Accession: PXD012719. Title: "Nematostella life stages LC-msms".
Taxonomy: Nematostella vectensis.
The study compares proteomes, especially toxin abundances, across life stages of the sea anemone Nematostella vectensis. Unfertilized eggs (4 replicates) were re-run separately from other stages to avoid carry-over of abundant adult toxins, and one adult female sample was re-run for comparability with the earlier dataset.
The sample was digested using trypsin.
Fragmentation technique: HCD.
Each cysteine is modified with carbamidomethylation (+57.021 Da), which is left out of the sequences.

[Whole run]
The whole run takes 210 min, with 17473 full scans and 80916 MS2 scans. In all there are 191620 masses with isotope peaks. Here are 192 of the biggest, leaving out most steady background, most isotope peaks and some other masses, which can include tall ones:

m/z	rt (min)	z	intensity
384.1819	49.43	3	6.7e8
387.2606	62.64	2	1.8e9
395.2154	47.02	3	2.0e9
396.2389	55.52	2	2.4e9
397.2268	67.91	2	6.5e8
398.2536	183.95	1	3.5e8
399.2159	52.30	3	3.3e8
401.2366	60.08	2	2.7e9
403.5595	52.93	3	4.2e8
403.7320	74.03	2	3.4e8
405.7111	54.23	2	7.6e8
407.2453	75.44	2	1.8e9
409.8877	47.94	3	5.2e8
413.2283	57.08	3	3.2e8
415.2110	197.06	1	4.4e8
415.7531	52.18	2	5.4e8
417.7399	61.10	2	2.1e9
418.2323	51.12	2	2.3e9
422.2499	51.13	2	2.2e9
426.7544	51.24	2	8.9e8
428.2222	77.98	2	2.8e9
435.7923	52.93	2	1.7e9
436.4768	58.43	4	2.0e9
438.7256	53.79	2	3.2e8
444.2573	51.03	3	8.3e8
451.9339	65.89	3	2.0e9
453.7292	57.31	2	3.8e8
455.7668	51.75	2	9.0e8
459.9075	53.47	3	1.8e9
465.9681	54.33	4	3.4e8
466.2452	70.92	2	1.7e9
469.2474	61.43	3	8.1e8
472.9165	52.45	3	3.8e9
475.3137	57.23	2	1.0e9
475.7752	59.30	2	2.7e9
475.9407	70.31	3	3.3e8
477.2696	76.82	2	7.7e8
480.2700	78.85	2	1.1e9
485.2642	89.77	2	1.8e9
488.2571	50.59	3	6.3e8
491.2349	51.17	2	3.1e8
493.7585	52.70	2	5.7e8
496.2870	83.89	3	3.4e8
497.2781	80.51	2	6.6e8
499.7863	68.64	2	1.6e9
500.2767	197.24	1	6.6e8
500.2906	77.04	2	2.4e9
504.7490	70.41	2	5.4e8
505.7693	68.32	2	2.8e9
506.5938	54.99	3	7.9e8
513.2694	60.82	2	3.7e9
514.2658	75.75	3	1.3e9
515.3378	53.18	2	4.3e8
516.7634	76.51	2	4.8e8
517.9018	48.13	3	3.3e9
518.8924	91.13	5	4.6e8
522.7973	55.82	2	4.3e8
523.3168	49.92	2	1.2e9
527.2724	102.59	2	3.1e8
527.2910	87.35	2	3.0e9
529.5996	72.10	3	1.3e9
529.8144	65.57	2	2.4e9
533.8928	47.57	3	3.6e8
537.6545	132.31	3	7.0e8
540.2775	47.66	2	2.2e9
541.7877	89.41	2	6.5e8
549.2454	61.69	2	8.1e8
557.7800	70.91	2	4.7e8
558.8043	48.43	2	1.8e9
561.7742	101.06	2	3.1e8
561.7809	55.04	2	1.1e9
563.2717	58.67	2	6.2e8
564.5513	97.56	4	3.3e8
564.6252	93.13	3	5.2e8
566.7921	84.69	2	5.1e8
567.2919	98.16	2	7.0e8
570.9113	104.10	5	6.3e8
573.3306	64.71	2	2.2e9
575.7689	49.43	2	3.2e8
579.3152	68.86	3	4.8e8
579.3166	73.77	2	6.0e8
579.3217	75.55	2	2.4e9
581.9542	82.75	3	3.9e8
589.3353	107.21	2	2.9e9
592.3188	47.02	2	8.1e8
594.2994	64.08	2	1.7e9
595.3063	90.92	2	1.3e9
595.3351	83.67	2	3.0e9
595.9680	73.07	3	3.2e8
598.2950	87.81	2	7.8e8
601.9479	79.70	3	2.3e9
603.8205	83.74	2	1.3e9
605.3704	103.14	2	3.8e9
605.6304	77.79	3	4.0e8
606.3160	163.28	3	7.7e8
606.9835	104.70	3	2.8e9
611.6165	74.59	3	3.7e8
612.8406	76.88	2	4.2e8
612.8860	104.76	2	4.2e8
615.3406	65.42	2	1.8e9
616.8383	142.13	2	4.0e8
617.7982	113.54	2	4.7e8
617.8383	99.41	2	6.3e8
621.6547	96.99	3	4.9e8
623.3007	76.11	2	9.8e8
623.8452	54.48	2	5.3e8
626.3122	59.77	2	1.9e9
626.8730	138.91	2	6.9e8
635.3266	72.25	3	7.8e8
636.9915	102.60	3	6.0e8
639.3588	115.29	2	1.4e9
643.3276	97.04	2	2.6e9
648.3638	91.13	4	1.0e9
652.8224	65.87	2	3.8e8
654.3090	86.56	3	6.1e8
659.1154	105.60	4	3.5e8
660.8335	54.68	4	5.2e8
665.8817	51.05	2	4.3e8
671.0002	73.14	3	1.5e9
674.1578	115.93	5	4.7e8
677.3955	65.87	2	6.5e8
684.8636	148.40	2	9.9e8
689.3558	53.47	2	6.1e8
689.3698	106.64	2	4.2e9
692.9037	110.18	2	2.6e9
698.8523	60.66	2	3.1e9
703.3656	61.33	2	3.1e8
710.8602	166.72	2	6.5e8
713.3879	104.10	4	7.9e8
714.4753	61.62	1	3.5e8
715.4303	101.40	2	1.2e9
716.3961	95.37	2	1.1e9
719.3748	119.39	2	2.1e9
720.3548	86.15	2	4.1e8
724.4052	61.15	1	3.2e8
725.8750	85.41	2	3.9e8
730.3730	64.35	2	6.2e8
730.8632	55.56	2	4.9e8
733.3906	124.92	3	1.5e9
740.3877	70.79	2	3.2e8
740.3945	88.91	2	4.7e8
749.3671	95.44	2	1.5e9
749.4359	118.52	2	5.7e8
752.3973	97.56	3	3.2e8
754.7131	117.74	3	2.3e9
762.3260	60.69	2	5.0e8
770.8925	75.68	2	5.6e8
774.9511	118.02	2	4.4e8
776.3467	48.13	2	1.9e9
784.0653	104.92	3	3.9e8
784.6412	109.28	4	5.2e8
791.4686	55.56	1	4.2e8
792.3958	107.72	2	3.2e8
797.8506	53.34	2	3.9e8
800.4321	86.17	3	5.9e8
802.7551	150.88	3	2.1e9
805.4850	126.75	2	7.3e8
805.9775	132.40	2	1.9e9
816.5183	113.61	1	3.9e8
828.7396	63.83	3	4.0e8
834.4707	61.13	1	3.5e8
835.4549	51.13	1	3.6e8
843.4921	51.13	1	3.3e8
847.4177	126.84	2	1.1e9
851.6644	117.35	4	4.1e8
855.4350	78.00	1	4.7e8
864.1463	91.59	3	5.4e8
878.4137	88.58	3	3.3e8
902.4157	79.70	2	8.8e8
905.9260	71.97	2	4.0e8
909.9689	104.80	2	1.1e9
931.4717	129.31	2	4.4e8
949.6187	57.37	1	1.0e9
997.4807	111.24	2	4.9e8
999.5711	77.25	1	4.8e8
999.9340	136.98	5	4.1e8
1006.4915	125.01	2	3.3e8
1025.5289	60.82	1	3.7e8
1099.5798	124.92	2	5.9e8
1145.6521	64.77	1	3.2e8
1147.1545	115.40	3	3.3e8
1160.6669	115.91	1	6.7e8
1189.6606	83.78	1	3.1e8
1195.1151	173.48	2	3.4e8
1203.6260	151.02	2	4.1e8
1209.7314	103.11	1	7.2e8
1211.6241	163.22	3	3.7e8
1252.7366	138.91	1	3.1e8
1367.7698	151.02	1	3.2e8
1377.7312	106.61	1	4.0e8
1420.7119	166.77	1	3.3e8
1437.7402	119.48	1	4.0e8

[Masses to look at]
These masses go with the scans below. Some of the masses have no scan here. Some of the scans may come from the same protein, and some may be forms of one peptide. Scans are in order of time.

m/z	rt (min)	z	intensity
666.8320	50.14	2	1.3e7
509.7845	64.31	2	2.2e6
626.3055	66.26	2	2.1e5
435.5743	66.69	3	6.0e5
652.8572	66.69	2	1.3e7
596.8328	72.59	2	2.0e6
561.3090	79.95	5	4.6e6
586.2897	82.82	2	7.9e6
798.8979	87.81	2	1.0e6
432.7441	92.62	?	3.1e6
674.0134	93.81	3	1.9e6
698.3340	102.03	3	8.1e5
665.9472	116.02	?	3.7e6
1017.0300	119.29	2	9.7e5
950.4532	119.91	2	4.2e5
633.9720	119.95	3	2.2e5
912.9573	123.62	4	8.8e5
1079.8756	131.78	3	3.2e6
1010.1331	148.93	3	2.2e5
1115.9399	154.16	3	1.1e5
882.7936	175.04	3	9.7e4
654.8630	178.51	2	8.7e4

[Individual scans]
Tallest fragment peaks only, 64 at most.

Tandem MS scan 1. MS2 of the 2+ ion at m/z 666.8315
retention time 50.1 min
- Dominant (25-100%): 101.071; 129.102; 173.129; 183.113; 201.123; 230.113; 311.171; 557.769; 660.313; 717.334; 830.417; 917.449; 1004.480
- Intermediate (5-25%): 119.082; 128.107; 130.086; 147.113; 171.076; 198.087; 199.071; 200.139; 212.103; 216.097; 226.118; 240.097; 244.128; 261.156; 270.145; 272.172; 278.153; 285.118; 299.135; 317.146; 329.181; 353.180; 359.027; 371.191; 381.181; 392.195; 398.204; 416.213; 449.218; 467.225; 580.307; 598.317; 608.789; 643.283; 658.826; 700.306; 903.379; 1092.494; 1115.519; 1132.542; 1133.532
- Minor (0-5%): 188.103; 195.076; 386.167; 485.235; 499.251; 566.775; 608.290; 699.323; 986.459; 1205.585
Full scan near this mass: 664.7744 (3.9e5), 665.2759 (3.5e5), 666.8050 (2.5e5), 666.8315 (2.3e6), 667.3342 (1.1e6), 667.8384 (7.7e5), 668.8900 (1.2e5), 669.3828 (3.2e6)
Explained peaks:
147.113 → y1 +K
261.156 → y2 +N
392.195 → y3 +M
449.218 → y4 +G
660.313 → y6 +PN
717.334 → y7 +G
830.417 → y8 +L
917.449 → y9 +S
1004.480 → y10 +S
1132.542 → y11 +Q
566.775 → y11++
201.123 → b2 +VT
329.181 → b3 +Q
416.213 → b4 +S
129.102 → y1-H2O
130.086 → y1-NH3
244.128 → y2-NH3
643.283 → y6-NH3
700.306 → y7-NH3
1115.519 → y11-NH3
557.769 → y11-H2O++
608.290 → y12-H2O++
608.789 → y12-NH3++
183.113 → b2-H2O
311.171 → b3-H2O
398.204 → b4-H2O
485.235 → b5-H2O
598.317 → b6-H2O
173.129 → a2
188.103 → int. QS-CO
198.087 → int. QS-H2O
212.103 → int. PN
216.097 → int. QS
230.113 → int. TQ
299.135 → int. TQS-H2O
317.146 → int. TQS
101.071 → imm Q
Match: VTQSSLGPNGMNK
Posterior probability: 0.99
Other possibilities: n/a
Source protein: T-complex protein 1 subunit theta (NEMVEDRAFT_v1g244189, A7SBU6)

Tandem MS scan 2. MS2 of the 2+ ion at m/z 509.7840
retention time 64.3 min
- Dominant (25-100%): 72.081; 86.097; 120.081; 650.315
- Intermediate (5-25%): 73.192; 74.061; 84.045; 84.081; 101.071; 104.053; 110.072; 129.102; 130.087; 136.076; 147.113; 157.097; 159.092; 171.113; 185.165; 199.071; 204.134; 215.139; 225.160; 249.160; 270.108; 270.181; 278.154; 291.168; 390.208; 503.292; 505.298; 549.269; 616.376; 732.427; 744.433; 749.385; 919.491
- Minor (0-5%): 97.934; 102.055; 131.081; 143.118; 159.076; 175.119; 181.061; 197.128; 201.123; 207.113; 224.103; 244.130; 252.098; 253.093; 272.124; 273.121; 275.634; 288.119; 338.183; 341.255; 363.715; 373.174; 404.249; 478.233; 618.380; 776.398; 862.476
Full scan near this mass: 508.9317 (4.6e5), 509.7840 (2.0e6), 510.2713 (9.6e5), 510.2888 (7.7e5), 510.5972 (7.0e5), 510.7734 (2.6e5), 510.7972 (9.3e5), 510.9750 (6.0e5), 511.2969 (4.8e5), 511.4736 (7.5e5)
Explained peaks:
147.113 → y1 +K
278.154 → y2 +M
478.233 → y4 +AE
549.269 → y5 +A
650.315 → y6 +T
749.385 → y7 +V
862.476 → y8 +L
919.491 → y9 +G
157.097 → b2 +VG
270.181 → b3 +L
130.087 → y1-NH3
129.102 → a2
143.118 → int. GL-CO
171.113 → int. GL
201.123 → int. VT
244.130 → int. TAA
272.124 → int. AAE
373.174 → int. TAAE
72.081 → imm V
74.061 → imm T
84.045 → imm E-H2O
84.081 → imm K-NH3
86.097 → imm L/I
102.055 → imm E
104.053 → imm M
Match: VGLVTAAEMK
Posterior probability: 0.99
Other possibilities: n/a
Source protein: Argininosuccinate lyase (NEMVEDRAFT_v1g172052, A7SM51)

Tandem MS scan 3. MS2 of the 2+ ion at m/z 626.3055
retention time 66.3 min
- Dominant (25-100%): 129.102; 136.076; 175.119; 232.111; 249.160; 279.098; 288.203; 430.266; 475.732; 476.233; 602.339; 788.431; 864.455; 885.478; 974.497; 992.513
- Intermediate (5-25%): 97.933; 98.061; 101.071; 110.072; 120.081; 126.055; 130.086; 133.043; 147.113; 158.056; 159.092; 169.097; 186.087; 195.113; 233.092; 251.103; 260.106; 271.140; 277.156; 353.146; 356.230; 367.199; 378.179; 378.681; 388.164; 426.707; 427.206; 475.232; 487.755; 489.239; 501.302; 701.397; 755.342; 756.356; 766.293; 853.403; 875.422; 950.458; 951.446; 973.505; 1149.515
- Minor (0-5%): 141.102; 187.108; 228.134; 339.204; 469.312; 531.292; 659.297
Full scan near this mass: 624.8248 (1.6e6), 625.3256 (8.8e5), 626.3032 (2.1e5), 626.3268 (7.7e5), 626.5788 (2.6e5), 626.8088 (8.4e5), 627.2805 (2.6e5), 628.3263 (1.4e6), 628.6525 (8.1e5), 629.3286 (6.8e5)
Explained peaks:
147.113 → y1 +K
430.266 → y4 +PSV
501.302 → y5 +A
788.431 → y7 +WT
973.505 → y9 +GQ
279.098 → b2 +YD
129.102 → y1-H2O
130.086 → y1-NH3
251.103 → a2
101.071 → imm Q
136.076 → imm Y
159.092 → imm W
Match: YDGQWTAPSVK
Posterior probability: 0.99
Other possibilities: n/a
Source protein: ADP-ribosylation factor-binding protein GGA1 (NEMVEDRAFT_v1g240781, A7RUG6)

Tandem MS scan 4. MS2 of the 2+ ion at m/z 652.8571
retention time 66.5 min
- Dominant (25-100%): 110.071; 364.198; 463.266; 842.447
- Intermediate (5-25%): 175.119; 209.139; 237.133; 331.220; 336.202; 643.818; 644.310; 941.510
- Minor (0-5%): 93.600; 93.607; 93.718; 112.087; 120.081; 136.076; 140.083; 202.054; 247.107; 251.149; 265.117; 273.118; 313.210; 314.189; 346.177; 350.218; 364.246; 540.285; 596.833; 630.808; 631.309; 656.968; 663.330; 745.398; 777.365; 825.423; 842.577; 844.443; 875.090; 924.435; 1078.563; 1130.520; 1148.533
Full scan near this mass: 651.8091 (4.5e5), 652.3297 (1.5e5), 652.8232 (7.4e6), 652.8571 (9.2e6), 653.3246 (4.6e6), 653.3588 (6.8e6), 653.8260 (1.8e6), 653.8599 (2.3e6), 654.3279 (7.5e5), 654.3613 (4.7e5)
Explained peaks:
175.119 → y1 +R
745.398 → y6
842.447 → y7 +P
941.510 → y8 +V
1078.563 → y9 +H
364.198 → b3 +(+42.01)-ALH
463.266 → b4 +V
825.423 → y7-NH3
336.202 → a3
209.139 → int. HV-CO
237.133 → int. HV
251.149 → int. LH
350.218 → int. LHV
110.071 → imm H
112.087 → imm R-NH3
Match: (+42.01)-ALHVPQSNLQR
Posterior probability: 0.99
Other possibilities: n/a
Source protein: T-complex protein 1 subunit theta (NEMVEDRAFT_v1g244189, A7SBU6)

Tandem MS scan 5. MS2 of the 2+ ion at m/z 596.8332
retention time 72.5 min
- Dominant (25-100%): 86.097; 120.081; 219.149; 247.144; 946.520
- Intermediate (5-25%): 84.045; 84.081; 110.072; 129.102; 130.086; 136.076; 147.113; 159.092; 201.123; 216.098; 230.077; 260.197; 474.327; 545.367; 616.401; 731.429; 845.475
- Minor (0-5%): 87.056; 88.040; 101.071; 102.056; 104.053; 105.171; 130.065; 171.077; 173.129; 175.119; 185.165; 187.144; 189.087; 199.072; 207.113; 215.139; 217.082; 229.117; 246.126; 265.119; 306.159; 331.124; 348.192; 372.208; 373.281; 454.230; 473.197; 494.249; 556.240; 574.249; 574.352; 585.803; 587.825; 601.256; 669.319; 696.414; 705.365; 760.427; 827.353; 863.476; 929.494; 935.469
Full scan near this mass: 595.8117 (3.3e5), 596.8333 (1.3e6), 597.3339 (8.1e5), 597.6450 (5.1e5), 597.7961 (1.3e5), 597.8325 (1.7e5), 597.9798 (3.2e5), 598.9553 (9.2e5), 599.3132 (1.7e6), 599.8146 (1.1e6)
Explained peaks:
147.113 → y1 +K
260.197 → y2 +I
373.281 → y3 +I
474.327 → y4 +T
545.367 → y5 +A
616.401 → y6 +A
731.429 → y7 +D
845.475 → y8 +N
946.520 → y9 +T
247.144 → b2 +FV
348.192 → b3 +T
129.102 → y1-H2O
130.086 → y1-NH3
929.494 → y9-NH3
219.149 → a2
587.825 → p-H2O++
173.129 → int. VT-CO
187.144 → int. TI-CO
201.123 → int. VT
215.139 → int. TI
216.098 → int. TN
230.077 → int. ND
331.124 → int. TND
84.081 → imm K-NH3
86.097 → imm L/I
87.056 → imm N
88.040 → imm D
120.081 → imm F
Match: FVTNDAATIIK
Posterior probability: 0.99
Other possibilities: n/a
Source protein: T-complex protein 1 subunit theta (NEMVEDRAFT_v1g244189, A7SBU6)

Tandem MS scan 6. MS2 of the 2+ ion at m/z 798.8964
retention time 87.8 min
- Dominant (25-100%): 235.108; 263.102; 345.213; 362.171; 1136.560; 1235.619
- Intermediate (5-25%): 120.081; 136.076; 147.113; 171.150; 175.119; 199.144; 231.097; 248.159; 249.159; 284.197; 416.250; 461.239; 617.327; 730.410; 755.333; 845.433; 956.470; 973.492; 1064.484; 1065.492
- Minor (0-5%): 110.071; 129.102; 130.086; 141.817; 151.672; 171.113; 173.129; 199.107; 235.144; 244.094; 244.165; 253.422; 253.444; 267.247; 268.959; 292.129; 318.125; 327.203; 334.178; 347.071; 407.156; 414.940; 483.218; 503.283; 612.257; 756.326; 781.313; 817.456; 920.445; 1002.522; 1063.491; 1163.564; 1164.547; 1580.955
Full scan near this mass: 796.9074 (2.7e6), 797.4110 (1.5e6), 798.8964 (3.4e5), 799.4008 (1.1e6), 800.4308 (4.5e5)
Explained peaks:
147.113 → y1 +K
248.159 → y2 +T
345.213 → y3 +P
416.250 → y4 +A
503.283 → y5 +S
617.327 → y6 +N
730.410 → y7 +I
845.433 → y8 +D
973.492 → y9 +Q
1136.560 → y10 +Y
1235.619 → y11 +V
263.102 → b2 +DF
362.171 → b3 +V
461.239 → b4 +V
129.102 → y1-H2O
130.086 → y1-NH3
327.203 → y3-H2O
956.470 → y9-NH3
235.108 → a2
334.178 → a3
171.113 → int. PT-CO
171.150 → int. VV-CO
199.107 → int. PT
199.144 → int. VV
244.094 → int. QD
292.129 → int. YQ
407.156 → int. YQD
120.081 → imm F
136.076 → imm Y
Match: DFVVYQDINSAPTK
Posterior probability: 0.99
Other possibilities: n/a
Source protein: OTU domain-containing protein (NEMVEDRAFT_v1g94898, A7RVN6)

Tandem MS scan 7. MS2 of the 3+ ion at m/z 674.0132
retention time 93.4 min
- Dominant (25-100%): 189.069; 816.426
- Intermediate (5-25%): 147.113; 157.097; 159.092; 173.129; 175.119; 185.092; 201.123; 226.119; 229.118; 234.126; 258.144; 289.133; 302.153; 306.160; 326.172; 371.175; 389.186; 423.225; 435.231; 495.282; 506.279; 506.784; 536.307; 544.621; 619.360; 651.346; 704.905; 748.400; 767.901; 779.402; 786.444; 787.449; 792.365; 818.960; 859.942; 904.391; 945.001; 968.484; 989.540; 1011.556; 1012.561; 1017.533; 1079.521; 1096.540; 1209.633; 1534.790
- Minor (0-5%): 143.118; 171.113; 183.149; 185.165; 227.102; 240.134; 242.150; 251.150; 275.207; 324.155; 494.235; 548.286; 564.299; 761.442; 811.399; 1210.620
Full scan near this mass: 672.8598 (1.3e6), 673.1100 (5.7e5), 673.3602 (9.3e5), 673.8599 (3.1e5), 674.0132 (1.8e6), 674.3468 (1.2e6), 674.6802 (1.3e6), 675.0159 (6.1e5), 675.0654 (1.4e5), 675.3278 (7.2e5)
Explained peaks:
147.113 → y1 +K
275.207 → y2 +K
435.231 → y3 +C
506.279 → y4 +A
619.360 → y5 +L
748.400 → y6 +E
968.484 → y8 +GY
1096.540 → y9 +Q
1209.633 → y10 +I
1534.790 → y13 +PEV
767.901 → y13++
816.426 → y14++ +P
859.942 → y15++ +S
945.001 → y17++ +GL
189.069 → b2 +MG
302.153 → b3 +L
389.186 → b4 +S
811.399 → b8
1079.521 → y9-NH3
371.175 → b4-H2O
143.118 → int. GL-CO
157.097 → int. SP-CO
171.113 → int. GL
173.129 → int. LS-CO
185.092 → int. SP
201.123 → int. LS
227.102 → int. PE
229.118 → int. EV
240.134 → int. GLS-H2O
242.150 → int. IQ
258.144 → int. GLS
289.133 → int. CK
324.155 → int. PPE
326.172 → int. PEV
423.225 → int. PPEV
536.307 → int. PPEVI
Match: MGLSPPEVIQGYELACKK
Posterior probability: 0.99
Other possibilities: n/a
Source protein: T-complex protein 1 subunit theta (NEMVEDRAFT_v1g244189, A7SBU6)

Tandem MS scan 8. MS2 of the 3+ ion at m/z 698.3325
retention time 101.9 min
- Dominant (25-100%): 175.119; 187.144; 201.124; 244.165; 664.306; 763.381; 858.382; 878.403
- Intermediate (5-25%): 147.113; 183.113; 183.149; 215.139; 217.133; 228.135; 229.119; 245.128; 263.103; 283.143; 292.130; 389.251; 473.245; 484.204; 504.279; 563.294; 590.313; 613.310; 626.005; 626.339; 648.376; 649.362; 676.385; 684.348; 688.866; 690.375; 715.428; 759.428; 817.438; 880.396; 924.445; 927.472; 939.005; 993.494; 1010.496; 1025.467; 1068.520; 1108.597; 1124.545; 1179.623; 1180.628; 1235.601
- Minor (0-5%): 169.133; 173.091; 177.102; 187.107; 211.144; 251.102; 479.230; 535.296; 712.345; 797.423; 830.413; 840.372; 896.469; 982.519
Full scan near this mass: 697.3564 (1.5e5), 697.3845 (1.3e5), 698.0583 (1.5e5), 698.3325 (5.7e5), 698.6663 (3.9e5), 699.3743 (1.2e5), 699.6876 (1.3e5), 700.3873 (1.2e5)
Explained peaks:
175.119 → y1 +R
389.251 → y3 +TL
504.279 → y4 +D
664.306 → y5 +C
763.381 → y6 +V
878.403 → y7 +D
1025.467 → y8 +F
1235.601 → y10 +PL
229.119 → b2 +DL
858.382 → b7
1068.520 → b9 +PL
840.372 → b7-H2O
201.124 → a2
183.149 → int. PL-CO
187.144 → int. TL-CO
211.144 → int. PL
215.139 → int. TL
263.103 → int. FD
Match: DLQEDKEPLFDVCDTLR
Posterior probability: 0.99
Other possibilities: n/a
Source protein: Argininosuccinate lyase (NEMVEDRAFT_v1g172052, A7SM51)

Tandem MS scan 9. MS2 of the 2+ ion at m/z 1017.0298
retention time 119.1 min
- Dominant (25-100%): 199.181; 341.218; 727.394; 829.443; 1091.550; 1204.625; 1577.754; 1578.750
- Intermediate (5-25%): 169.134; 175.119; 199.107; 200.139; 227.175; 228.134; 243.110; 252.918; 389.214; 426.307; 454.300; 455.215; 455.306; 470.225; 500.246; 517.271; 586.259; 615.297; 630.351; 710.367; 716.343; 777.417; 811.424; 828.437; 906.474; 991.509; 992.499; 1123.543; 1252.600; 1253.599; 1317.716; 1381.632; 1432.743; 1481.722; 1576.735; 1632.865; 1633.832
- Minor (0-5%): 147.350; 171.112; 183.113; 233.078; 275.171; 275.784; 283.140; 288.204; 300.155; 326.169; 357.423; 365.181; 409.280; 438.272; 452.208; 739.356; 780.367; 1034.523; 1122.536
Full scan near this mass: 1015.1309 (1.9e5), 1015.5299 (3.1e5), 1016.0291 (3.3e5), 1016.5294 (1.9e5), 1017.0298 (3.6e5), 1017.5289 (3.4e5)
Explained peaks:
275.171 → y2 +QK
389.214 → y3 +N
517.271 → y4 +Q
630.351 → y5 +L
777.417 → y6 +F
906.474 → y7 +E
1034.523 → y8 +Q
1091.550 → y9 +G
1204.625 → y10 +L
1317.716 → y11 +L
1432.743 → y12 +D
1632.865 → y14 +SL
199.107 → b2 +TP
300.155 → b3 +T
716.343 → b7
500.246 → y4-NH3
470.225 → b5-H2O
811.424 → b8-H2O
171.112 → a2
615.297 → int. PTTSLD
Match: TPTTSLDLLGQEFLQNQK
Posterior probability: 0.99
Other possibilities: n/a
Source protein: ADP-ribosylation factor-binding protein GGA1 (NEMVEDRAFT_v1g240781, A7RUG6)

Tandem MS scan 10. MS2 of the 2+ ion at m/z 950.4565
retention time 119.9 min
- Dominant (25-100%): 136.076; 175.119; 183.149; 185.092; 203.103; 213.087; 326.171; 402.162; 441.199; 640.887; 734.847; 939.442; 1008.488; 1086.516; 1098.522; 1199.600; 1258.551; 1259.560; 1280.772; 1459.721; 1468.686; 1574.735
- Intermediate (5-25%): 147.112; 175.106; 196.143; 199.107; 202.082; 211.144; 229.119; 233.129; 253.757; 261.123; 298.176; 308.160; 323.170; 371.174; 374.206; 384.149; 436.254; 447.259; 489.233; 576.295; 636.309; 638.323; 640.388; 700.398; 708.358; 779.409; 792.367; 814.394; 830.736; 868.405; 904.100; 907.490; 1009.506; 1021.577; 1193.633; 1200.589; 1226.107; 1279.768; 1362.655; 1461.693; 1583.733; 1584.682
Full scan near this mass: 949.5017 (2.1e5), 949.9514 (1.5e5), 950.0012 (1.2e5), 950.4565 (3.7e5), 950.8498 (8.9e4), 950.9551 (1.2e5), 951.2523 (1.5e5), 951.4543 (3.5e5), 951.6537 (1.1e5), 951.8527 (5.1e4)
Explained peaks:
147.112 → y1 +K
447.259 → y4 +TQA
576.295 → y5 +E
868.405 → y7 +YE
939.442 → y8 +A
1086.516 → y9 +F
1199.600 → y10 +L
1362.655 → y11 +Y
1459.721 → y12 +P
1574.735 → y13 +D
213.087 → b2 +DP
326.171 → b3 +I
441.199 → b4 +D
814.394 → b7 +PYL
308.160 → b3-H2O
185.092 → a2
298.176 → a3
183.149 → int. PI-CO
211.144 → int. PI
229.119 → int. ID
233.129 → int. PY-CO
261.123 → int. PY
374.206 → int. PYL
489.233 → int. IDPY
136.076 → imm Y
Match: DPIDPYLFAYEETQAK
Posterior probability: 0.99
Other possibilities: n/a
Source protein: ADP-ribosylation factor-binding protein GGA1 (NEMVEDRAFT_v1g240781, A7RUG6)

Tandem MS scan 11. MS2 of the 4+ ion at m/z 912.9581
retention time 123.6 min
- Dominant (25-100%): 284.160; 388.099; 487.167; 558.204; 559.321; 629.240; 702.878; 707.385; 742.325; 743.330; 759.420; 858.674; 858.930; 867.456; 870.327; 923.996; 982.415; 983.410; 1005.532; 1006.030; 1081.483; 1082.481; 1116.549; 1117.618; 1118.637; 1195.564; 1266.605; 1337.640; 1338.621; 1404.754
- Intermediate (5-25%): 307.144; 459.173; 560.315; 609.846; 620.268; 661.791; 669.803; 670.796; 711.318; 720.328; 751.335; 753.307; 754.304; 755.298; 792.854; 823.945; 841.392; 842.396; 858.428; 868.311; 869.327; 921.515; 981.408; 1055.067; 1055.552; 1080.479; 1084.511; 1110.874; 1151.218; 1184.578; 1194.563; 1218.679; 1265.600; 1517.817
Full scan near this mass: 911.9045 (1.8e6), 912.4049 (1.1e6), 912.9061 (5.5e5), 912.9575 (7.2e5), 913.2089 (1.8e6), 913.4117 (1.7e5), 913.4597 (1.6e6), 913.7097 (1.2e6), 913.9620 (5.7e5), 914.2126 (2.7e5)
Explained peaks:
560.315 → y4
707.385 → y5 +F
921.515 → y7 +TI
559.321 → y9++ +PV
1218.679 → y10 +T
609.846 → y10++
1404.754 → y12 +GE
702.878 → y12++
1517.817 → y13 +I
759.420 → y13++
823.945 → y14++ +E
867.456 → y15++ +S
923.996 → y16++ +L
1005.532 → y17++ +Y
1055.067 → y18++ +V
1116.549 → y29+++
1266.605 → b23++
284.160 → b3-H2O
1006.030 → y17++ isotope
Match: VTTPTTEDLGHCDLVYLSEIGETPVTIFKQER
Posterior probability: 0.90
Other possibilities: n/a
Source protein: T-complex protein 1 subunit theta (NEMVEDRAFT_v1g244189, A7SBU6)

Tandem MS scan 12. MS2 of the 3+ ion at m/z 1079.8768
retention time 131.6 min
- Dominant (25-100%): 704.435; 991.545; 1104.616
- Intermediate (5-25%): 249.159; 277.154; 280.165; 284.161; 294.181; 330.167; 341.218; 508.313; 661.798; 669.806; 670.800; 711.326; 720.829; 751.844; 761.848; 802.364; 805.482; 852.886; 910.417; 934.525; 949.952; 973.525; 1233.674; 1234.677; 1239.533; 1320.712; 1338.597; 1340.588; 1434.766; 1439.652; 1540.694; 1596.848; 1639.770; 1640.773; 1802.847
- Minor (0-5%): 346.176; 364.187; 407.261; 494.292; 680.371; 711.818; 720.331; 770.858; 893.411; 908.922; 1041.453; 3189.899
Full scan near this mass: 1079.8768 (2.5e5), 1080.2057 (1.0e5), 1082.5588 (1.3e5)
Explained peaks:
294.181 → y2 +FK
407.261 → y3 +I
508.313 → y4 +T
704.435 → y6 +PV
805.482 → y7 +T
934.525 → y8 +E
991.545 → y9 +G
1233.674 → y11 +EI
1320.712 → y12 +S
1596.848 → y14 +YL
1540.694 → b14
770.858 → b14++
1639.770 → b15 +V
277.154 → y2-NH3
284.161 → b3-H2O
761.848 → b14-H2O++
330.167 → int. LSE
346.176 → int. YLS-H2O
364.187 → int. YLS
1234.677 → y11 isotope
1640.773 → b15 isotope
Match: VTTPTTEDLGHCDLVYLSEIGETPVTIFK at M+2
Posterior probability: 0.90
Other possibilities: n/a
Source protein: T-complex protein 1 subunit theta (NEMVEDRAFT_v1g244189, A7SBU6)

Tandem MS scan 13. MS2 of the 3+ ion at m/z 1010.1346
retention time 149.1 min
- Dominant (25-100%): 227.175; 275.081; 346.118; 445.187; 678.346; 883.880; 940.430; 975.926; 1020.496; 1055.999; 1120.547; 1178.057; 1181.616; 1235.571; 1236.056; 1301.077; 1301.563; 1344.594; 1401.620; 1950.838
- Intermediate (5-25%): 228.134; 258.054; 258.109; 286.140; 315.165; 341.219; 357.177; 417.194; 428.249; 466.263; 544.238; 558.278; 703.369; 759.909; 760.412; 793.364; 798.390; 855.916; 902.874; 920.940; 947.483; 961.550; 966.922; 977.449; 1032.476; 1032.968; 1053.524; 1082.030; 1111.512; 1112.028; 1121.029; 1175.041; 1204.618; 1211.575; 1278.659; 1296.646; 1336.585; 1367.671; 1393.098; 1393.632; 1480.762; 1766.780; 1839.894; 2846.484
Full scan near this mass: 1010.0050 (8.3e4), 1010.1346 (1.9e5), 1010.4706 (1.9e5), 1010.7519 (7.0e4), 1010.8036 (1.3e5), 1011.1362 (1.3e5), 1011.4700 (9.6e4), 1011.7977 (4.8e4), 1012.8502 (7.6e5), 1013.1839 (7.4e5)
Explained peaks:
678.346 → y5
793.364 → y6 +D
940.430 → y7 +F
1053.524 → y8 +I
1181.616 → y9 +K
1296.646 → y10 +D
1367.671 → y11 +A
1480.762 → y12 +I
798.390 → y13++ +D
855.916 → y14++ +D
1839.894 → y15 +E
1020.496 → y17++ +SI
1055.999 → y18++ +A
1120.547 → y19++ +E
1178.057 → y20++ +D
1235.571 → y21++ +D
1301.077 → y22++ +M
1344.594 → y23++ +S
1401.620 → y24++ +N
227.175 → b2 +LL
341.219 → b3 +N
428.249 → b4 +S
1111.512 → y19-H2O++
1112.028 → y19-NH3++
1393.098 → y24-NH3++
1301.563 → b12-NH3
228.134 → int. LN
315.165 → int. LNS
Match: LLNSMDDEASIEDDIADKIFDCMLVR
Posterior probability: 0.99
Other possibilities: n/a
Source protein: Condensin complex subunit 3 (NEMVEDRAFT_v1g81219, A7RH24)

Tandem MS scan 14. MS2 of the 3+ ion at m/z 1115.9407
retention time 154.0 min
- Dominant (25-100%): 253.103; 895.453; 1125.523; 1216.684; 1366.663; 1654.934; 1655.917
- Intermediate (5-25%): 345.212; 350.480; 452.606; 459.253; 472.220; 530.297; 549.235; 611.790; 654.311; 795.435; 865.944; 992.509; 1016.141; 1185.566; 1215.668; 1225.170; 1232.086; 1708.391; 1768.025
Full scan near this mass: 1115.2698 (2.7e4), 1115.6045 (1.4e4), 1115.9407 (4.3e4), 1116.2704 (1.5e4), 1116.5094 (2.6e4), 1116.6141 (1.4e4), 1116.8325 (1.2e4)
Explained peaks:
345.212 → y3 +PTK
459.253 → y4 +N
530.297 → y5 +A
1215.668 → y11
1654.934 → y16
1768.025 → y17 +L
1225.170 → y23++
895.453 → b9
992.509 → b10 +P
1366.663 → b13 +PYN
1216.684 → y23-NH3++
472.220 → int. PPYN
Match: LQPPSGSDLPPYNPILPASAITQVMLIANPTK at M+2
Posterior probability: 0.90
Other possibilities: n/a
Source protein: ADP-ribosylation factor-binding protein GGA1 (NEMVEDRAFT_v1g240781, A7RUG6)

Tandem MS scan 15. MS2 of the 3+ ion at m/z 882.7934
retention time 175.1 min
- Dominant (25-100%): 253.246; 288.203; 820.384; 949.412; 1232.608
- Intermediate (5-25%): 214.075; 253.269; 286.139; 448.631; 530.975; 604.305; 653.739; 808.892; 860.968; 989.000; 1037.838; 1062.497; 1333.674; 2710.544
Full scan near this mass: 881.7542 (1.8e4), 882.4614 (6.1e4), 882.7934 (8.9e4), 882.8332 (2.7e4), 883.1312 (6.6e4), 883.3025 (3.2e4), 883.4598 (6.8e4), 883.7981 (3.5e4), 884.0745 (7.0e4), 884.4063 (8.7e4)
Explained peaks:
288.203 → y2 +LR
604.305 → y5 +SND
820.384 → y7 +SE
949.412 → y8 +E
1062.497 → y9 +L
1232.608 → y11 +GL
1333.674 → y12 +T
Match: GVDNTATSVLQILTGLLESESNDLR at M+1
Posterior probability: 0.90
Other possibilities: n/a
Source protein: Condensin complex subunit 3 (NEMVEDRAFT_v1g81219, A7RH24)

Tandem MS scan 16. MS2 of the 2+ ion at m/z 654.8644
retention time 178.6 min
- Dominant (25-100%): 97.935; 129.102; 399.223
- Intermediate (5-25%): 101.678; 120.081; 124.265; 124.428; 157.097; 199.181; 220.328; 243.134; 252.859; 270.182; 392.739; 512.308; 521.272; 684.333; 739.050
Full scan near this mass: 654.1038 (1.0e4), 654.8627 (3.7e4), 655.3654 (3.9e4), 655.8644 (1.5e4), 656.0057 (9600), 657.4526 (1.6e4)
Explained peaks:
521.272 → y4
684.333 → y5 +Y
157.097 → b1 +(+43.01)-I
270.182 → b2 +I
399.223 → b3 +E
512.308 → b4 +L
129.102 → a1
243.134 → int. IE
Match: (+43.01)-IIELLYSWTK
Posterior probability: 0.90
Other possibilities: n/a
Source protein: ADP-ribosylation factor-binding protein GGA1 (NEMVEDRAFT_v1g240781, A7RUG6)

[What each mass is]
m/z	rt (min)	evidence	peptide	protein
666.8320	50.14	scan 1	VTQSSLGPNGMNK	T-complex protein 1 subunit theta (A7SBU6)
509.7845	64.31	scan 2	VGLVTAAEMK	Argininosuccinate lyase (A7SM51)
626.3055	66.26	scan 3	YDGQWTAPSVK	ADP-ribosylation factor-binding protein GGA1 (A7RUG6)
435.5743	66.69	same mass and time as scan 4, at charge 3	(+42.01)-ALHVPQSNLQR	T-complex protein 1 subunit theta (A7SBU6)
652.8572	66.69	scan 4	(+42.01)-ALHVPQSNLQR	T-complex protein 1 subunit theta (A7SBU6)
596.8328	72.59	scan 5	FVTNDAATIIK	T-complex protein 1 subunit theta (A7SBU6)
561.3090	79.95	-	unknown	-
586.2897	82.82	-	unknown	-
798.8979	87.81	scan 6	DFVVYQDINSAPTK	OTU domain-containing protein (A7RVN6)
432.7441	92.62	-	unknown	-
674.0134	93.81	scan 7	MGLSPPEVIQGYELACKK	T-complex protein 1 subunit theta (A7SBU6)
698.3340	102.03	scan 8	DLQEDKEPLFDVCDTLR	Argininosuccinate lyase (A7SM51)
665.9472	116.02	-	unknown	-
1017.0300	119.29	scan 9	TPTTSLDLLGQEFLQNQK	ADP-ribosylation factor-binding protein GGA1 (A7RUG6)
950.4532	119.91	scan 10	DPIDPYLFAYEETQAK	ADP-ribosylation factor-binding protein GGA1 (A7RUG6)
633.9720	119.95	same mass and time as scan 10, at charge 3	DPIDPYLFAYEETQAK	ADP-ribosylation factor-binding protein GGA1 (A7RUG6)
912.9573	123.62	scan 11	VTTPTTEDLGHCDLVYLSEIGETPVTIFKQER	T-complex protein 1 subunit theta (A7SBU6)
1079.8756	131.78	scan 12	VTTPTTEDLGHCDLVYLSEIGETPVTIFK at M+2	T-complex protein 1 subunit theta (A7SBU6)
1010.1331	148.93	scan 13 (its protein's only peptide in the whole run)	LLNSMDDEASIEDDIADKIFDCMLVR	Condensin complex subunit 3 (A7RH24) (rests on one peptide)
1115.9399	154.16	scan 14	LQPPSGSDLPPYNPILPASAITQVMLIANPTK at M+2	ADP-ribosylation factor-binding protein GGA1 (A7RUG6)
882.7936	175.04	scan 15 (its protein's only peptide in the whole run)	GVDNTATSVLQILTGLLESESNDLR at M+1	Condensin complex subunit 3 (A7RH24) (rests on one peptide)
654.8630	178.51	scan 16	(+43.01)-IIELLYSWTK	ADP-ribosylation factor-binding protein GGA1 (A7RUG6)

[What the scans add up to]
- Scans 1, 4, 5, 7, 11 and 12: 6 peptides of T-complex protein 1 subunit theta (NEMVEDRAFT_v1g244189, A7SBU6). These scans cover residues 2-12, 41-53, 63-73, 120-137 and 335-366 of its 543 residues.
- Scans 2 and 8: 2 peptides of Argininosuccinate lyase (NEMVEDRAFT_v1g172052, A7SM51). These scans cover residues 32-41 and 307-323 of its 447 residues.
- Scans 3, 9, 10, 14 and 16: 5 peptides of ADP-ribosylation factor-binding protein GGA1 (NEMVEDRAFT_v1g240781, A7RUG6). These scans cover residues 97-107, 110-119, 143-158, 491-508 and 662-693 of its 723 residues.
- Scans 13 and 15: 2 peptides of Condensin complex subunit 3 (NEMVEDRAFT_v1g81219, A7RH24). These scans cover residues 125-150 and 694-718 of its 871 residues.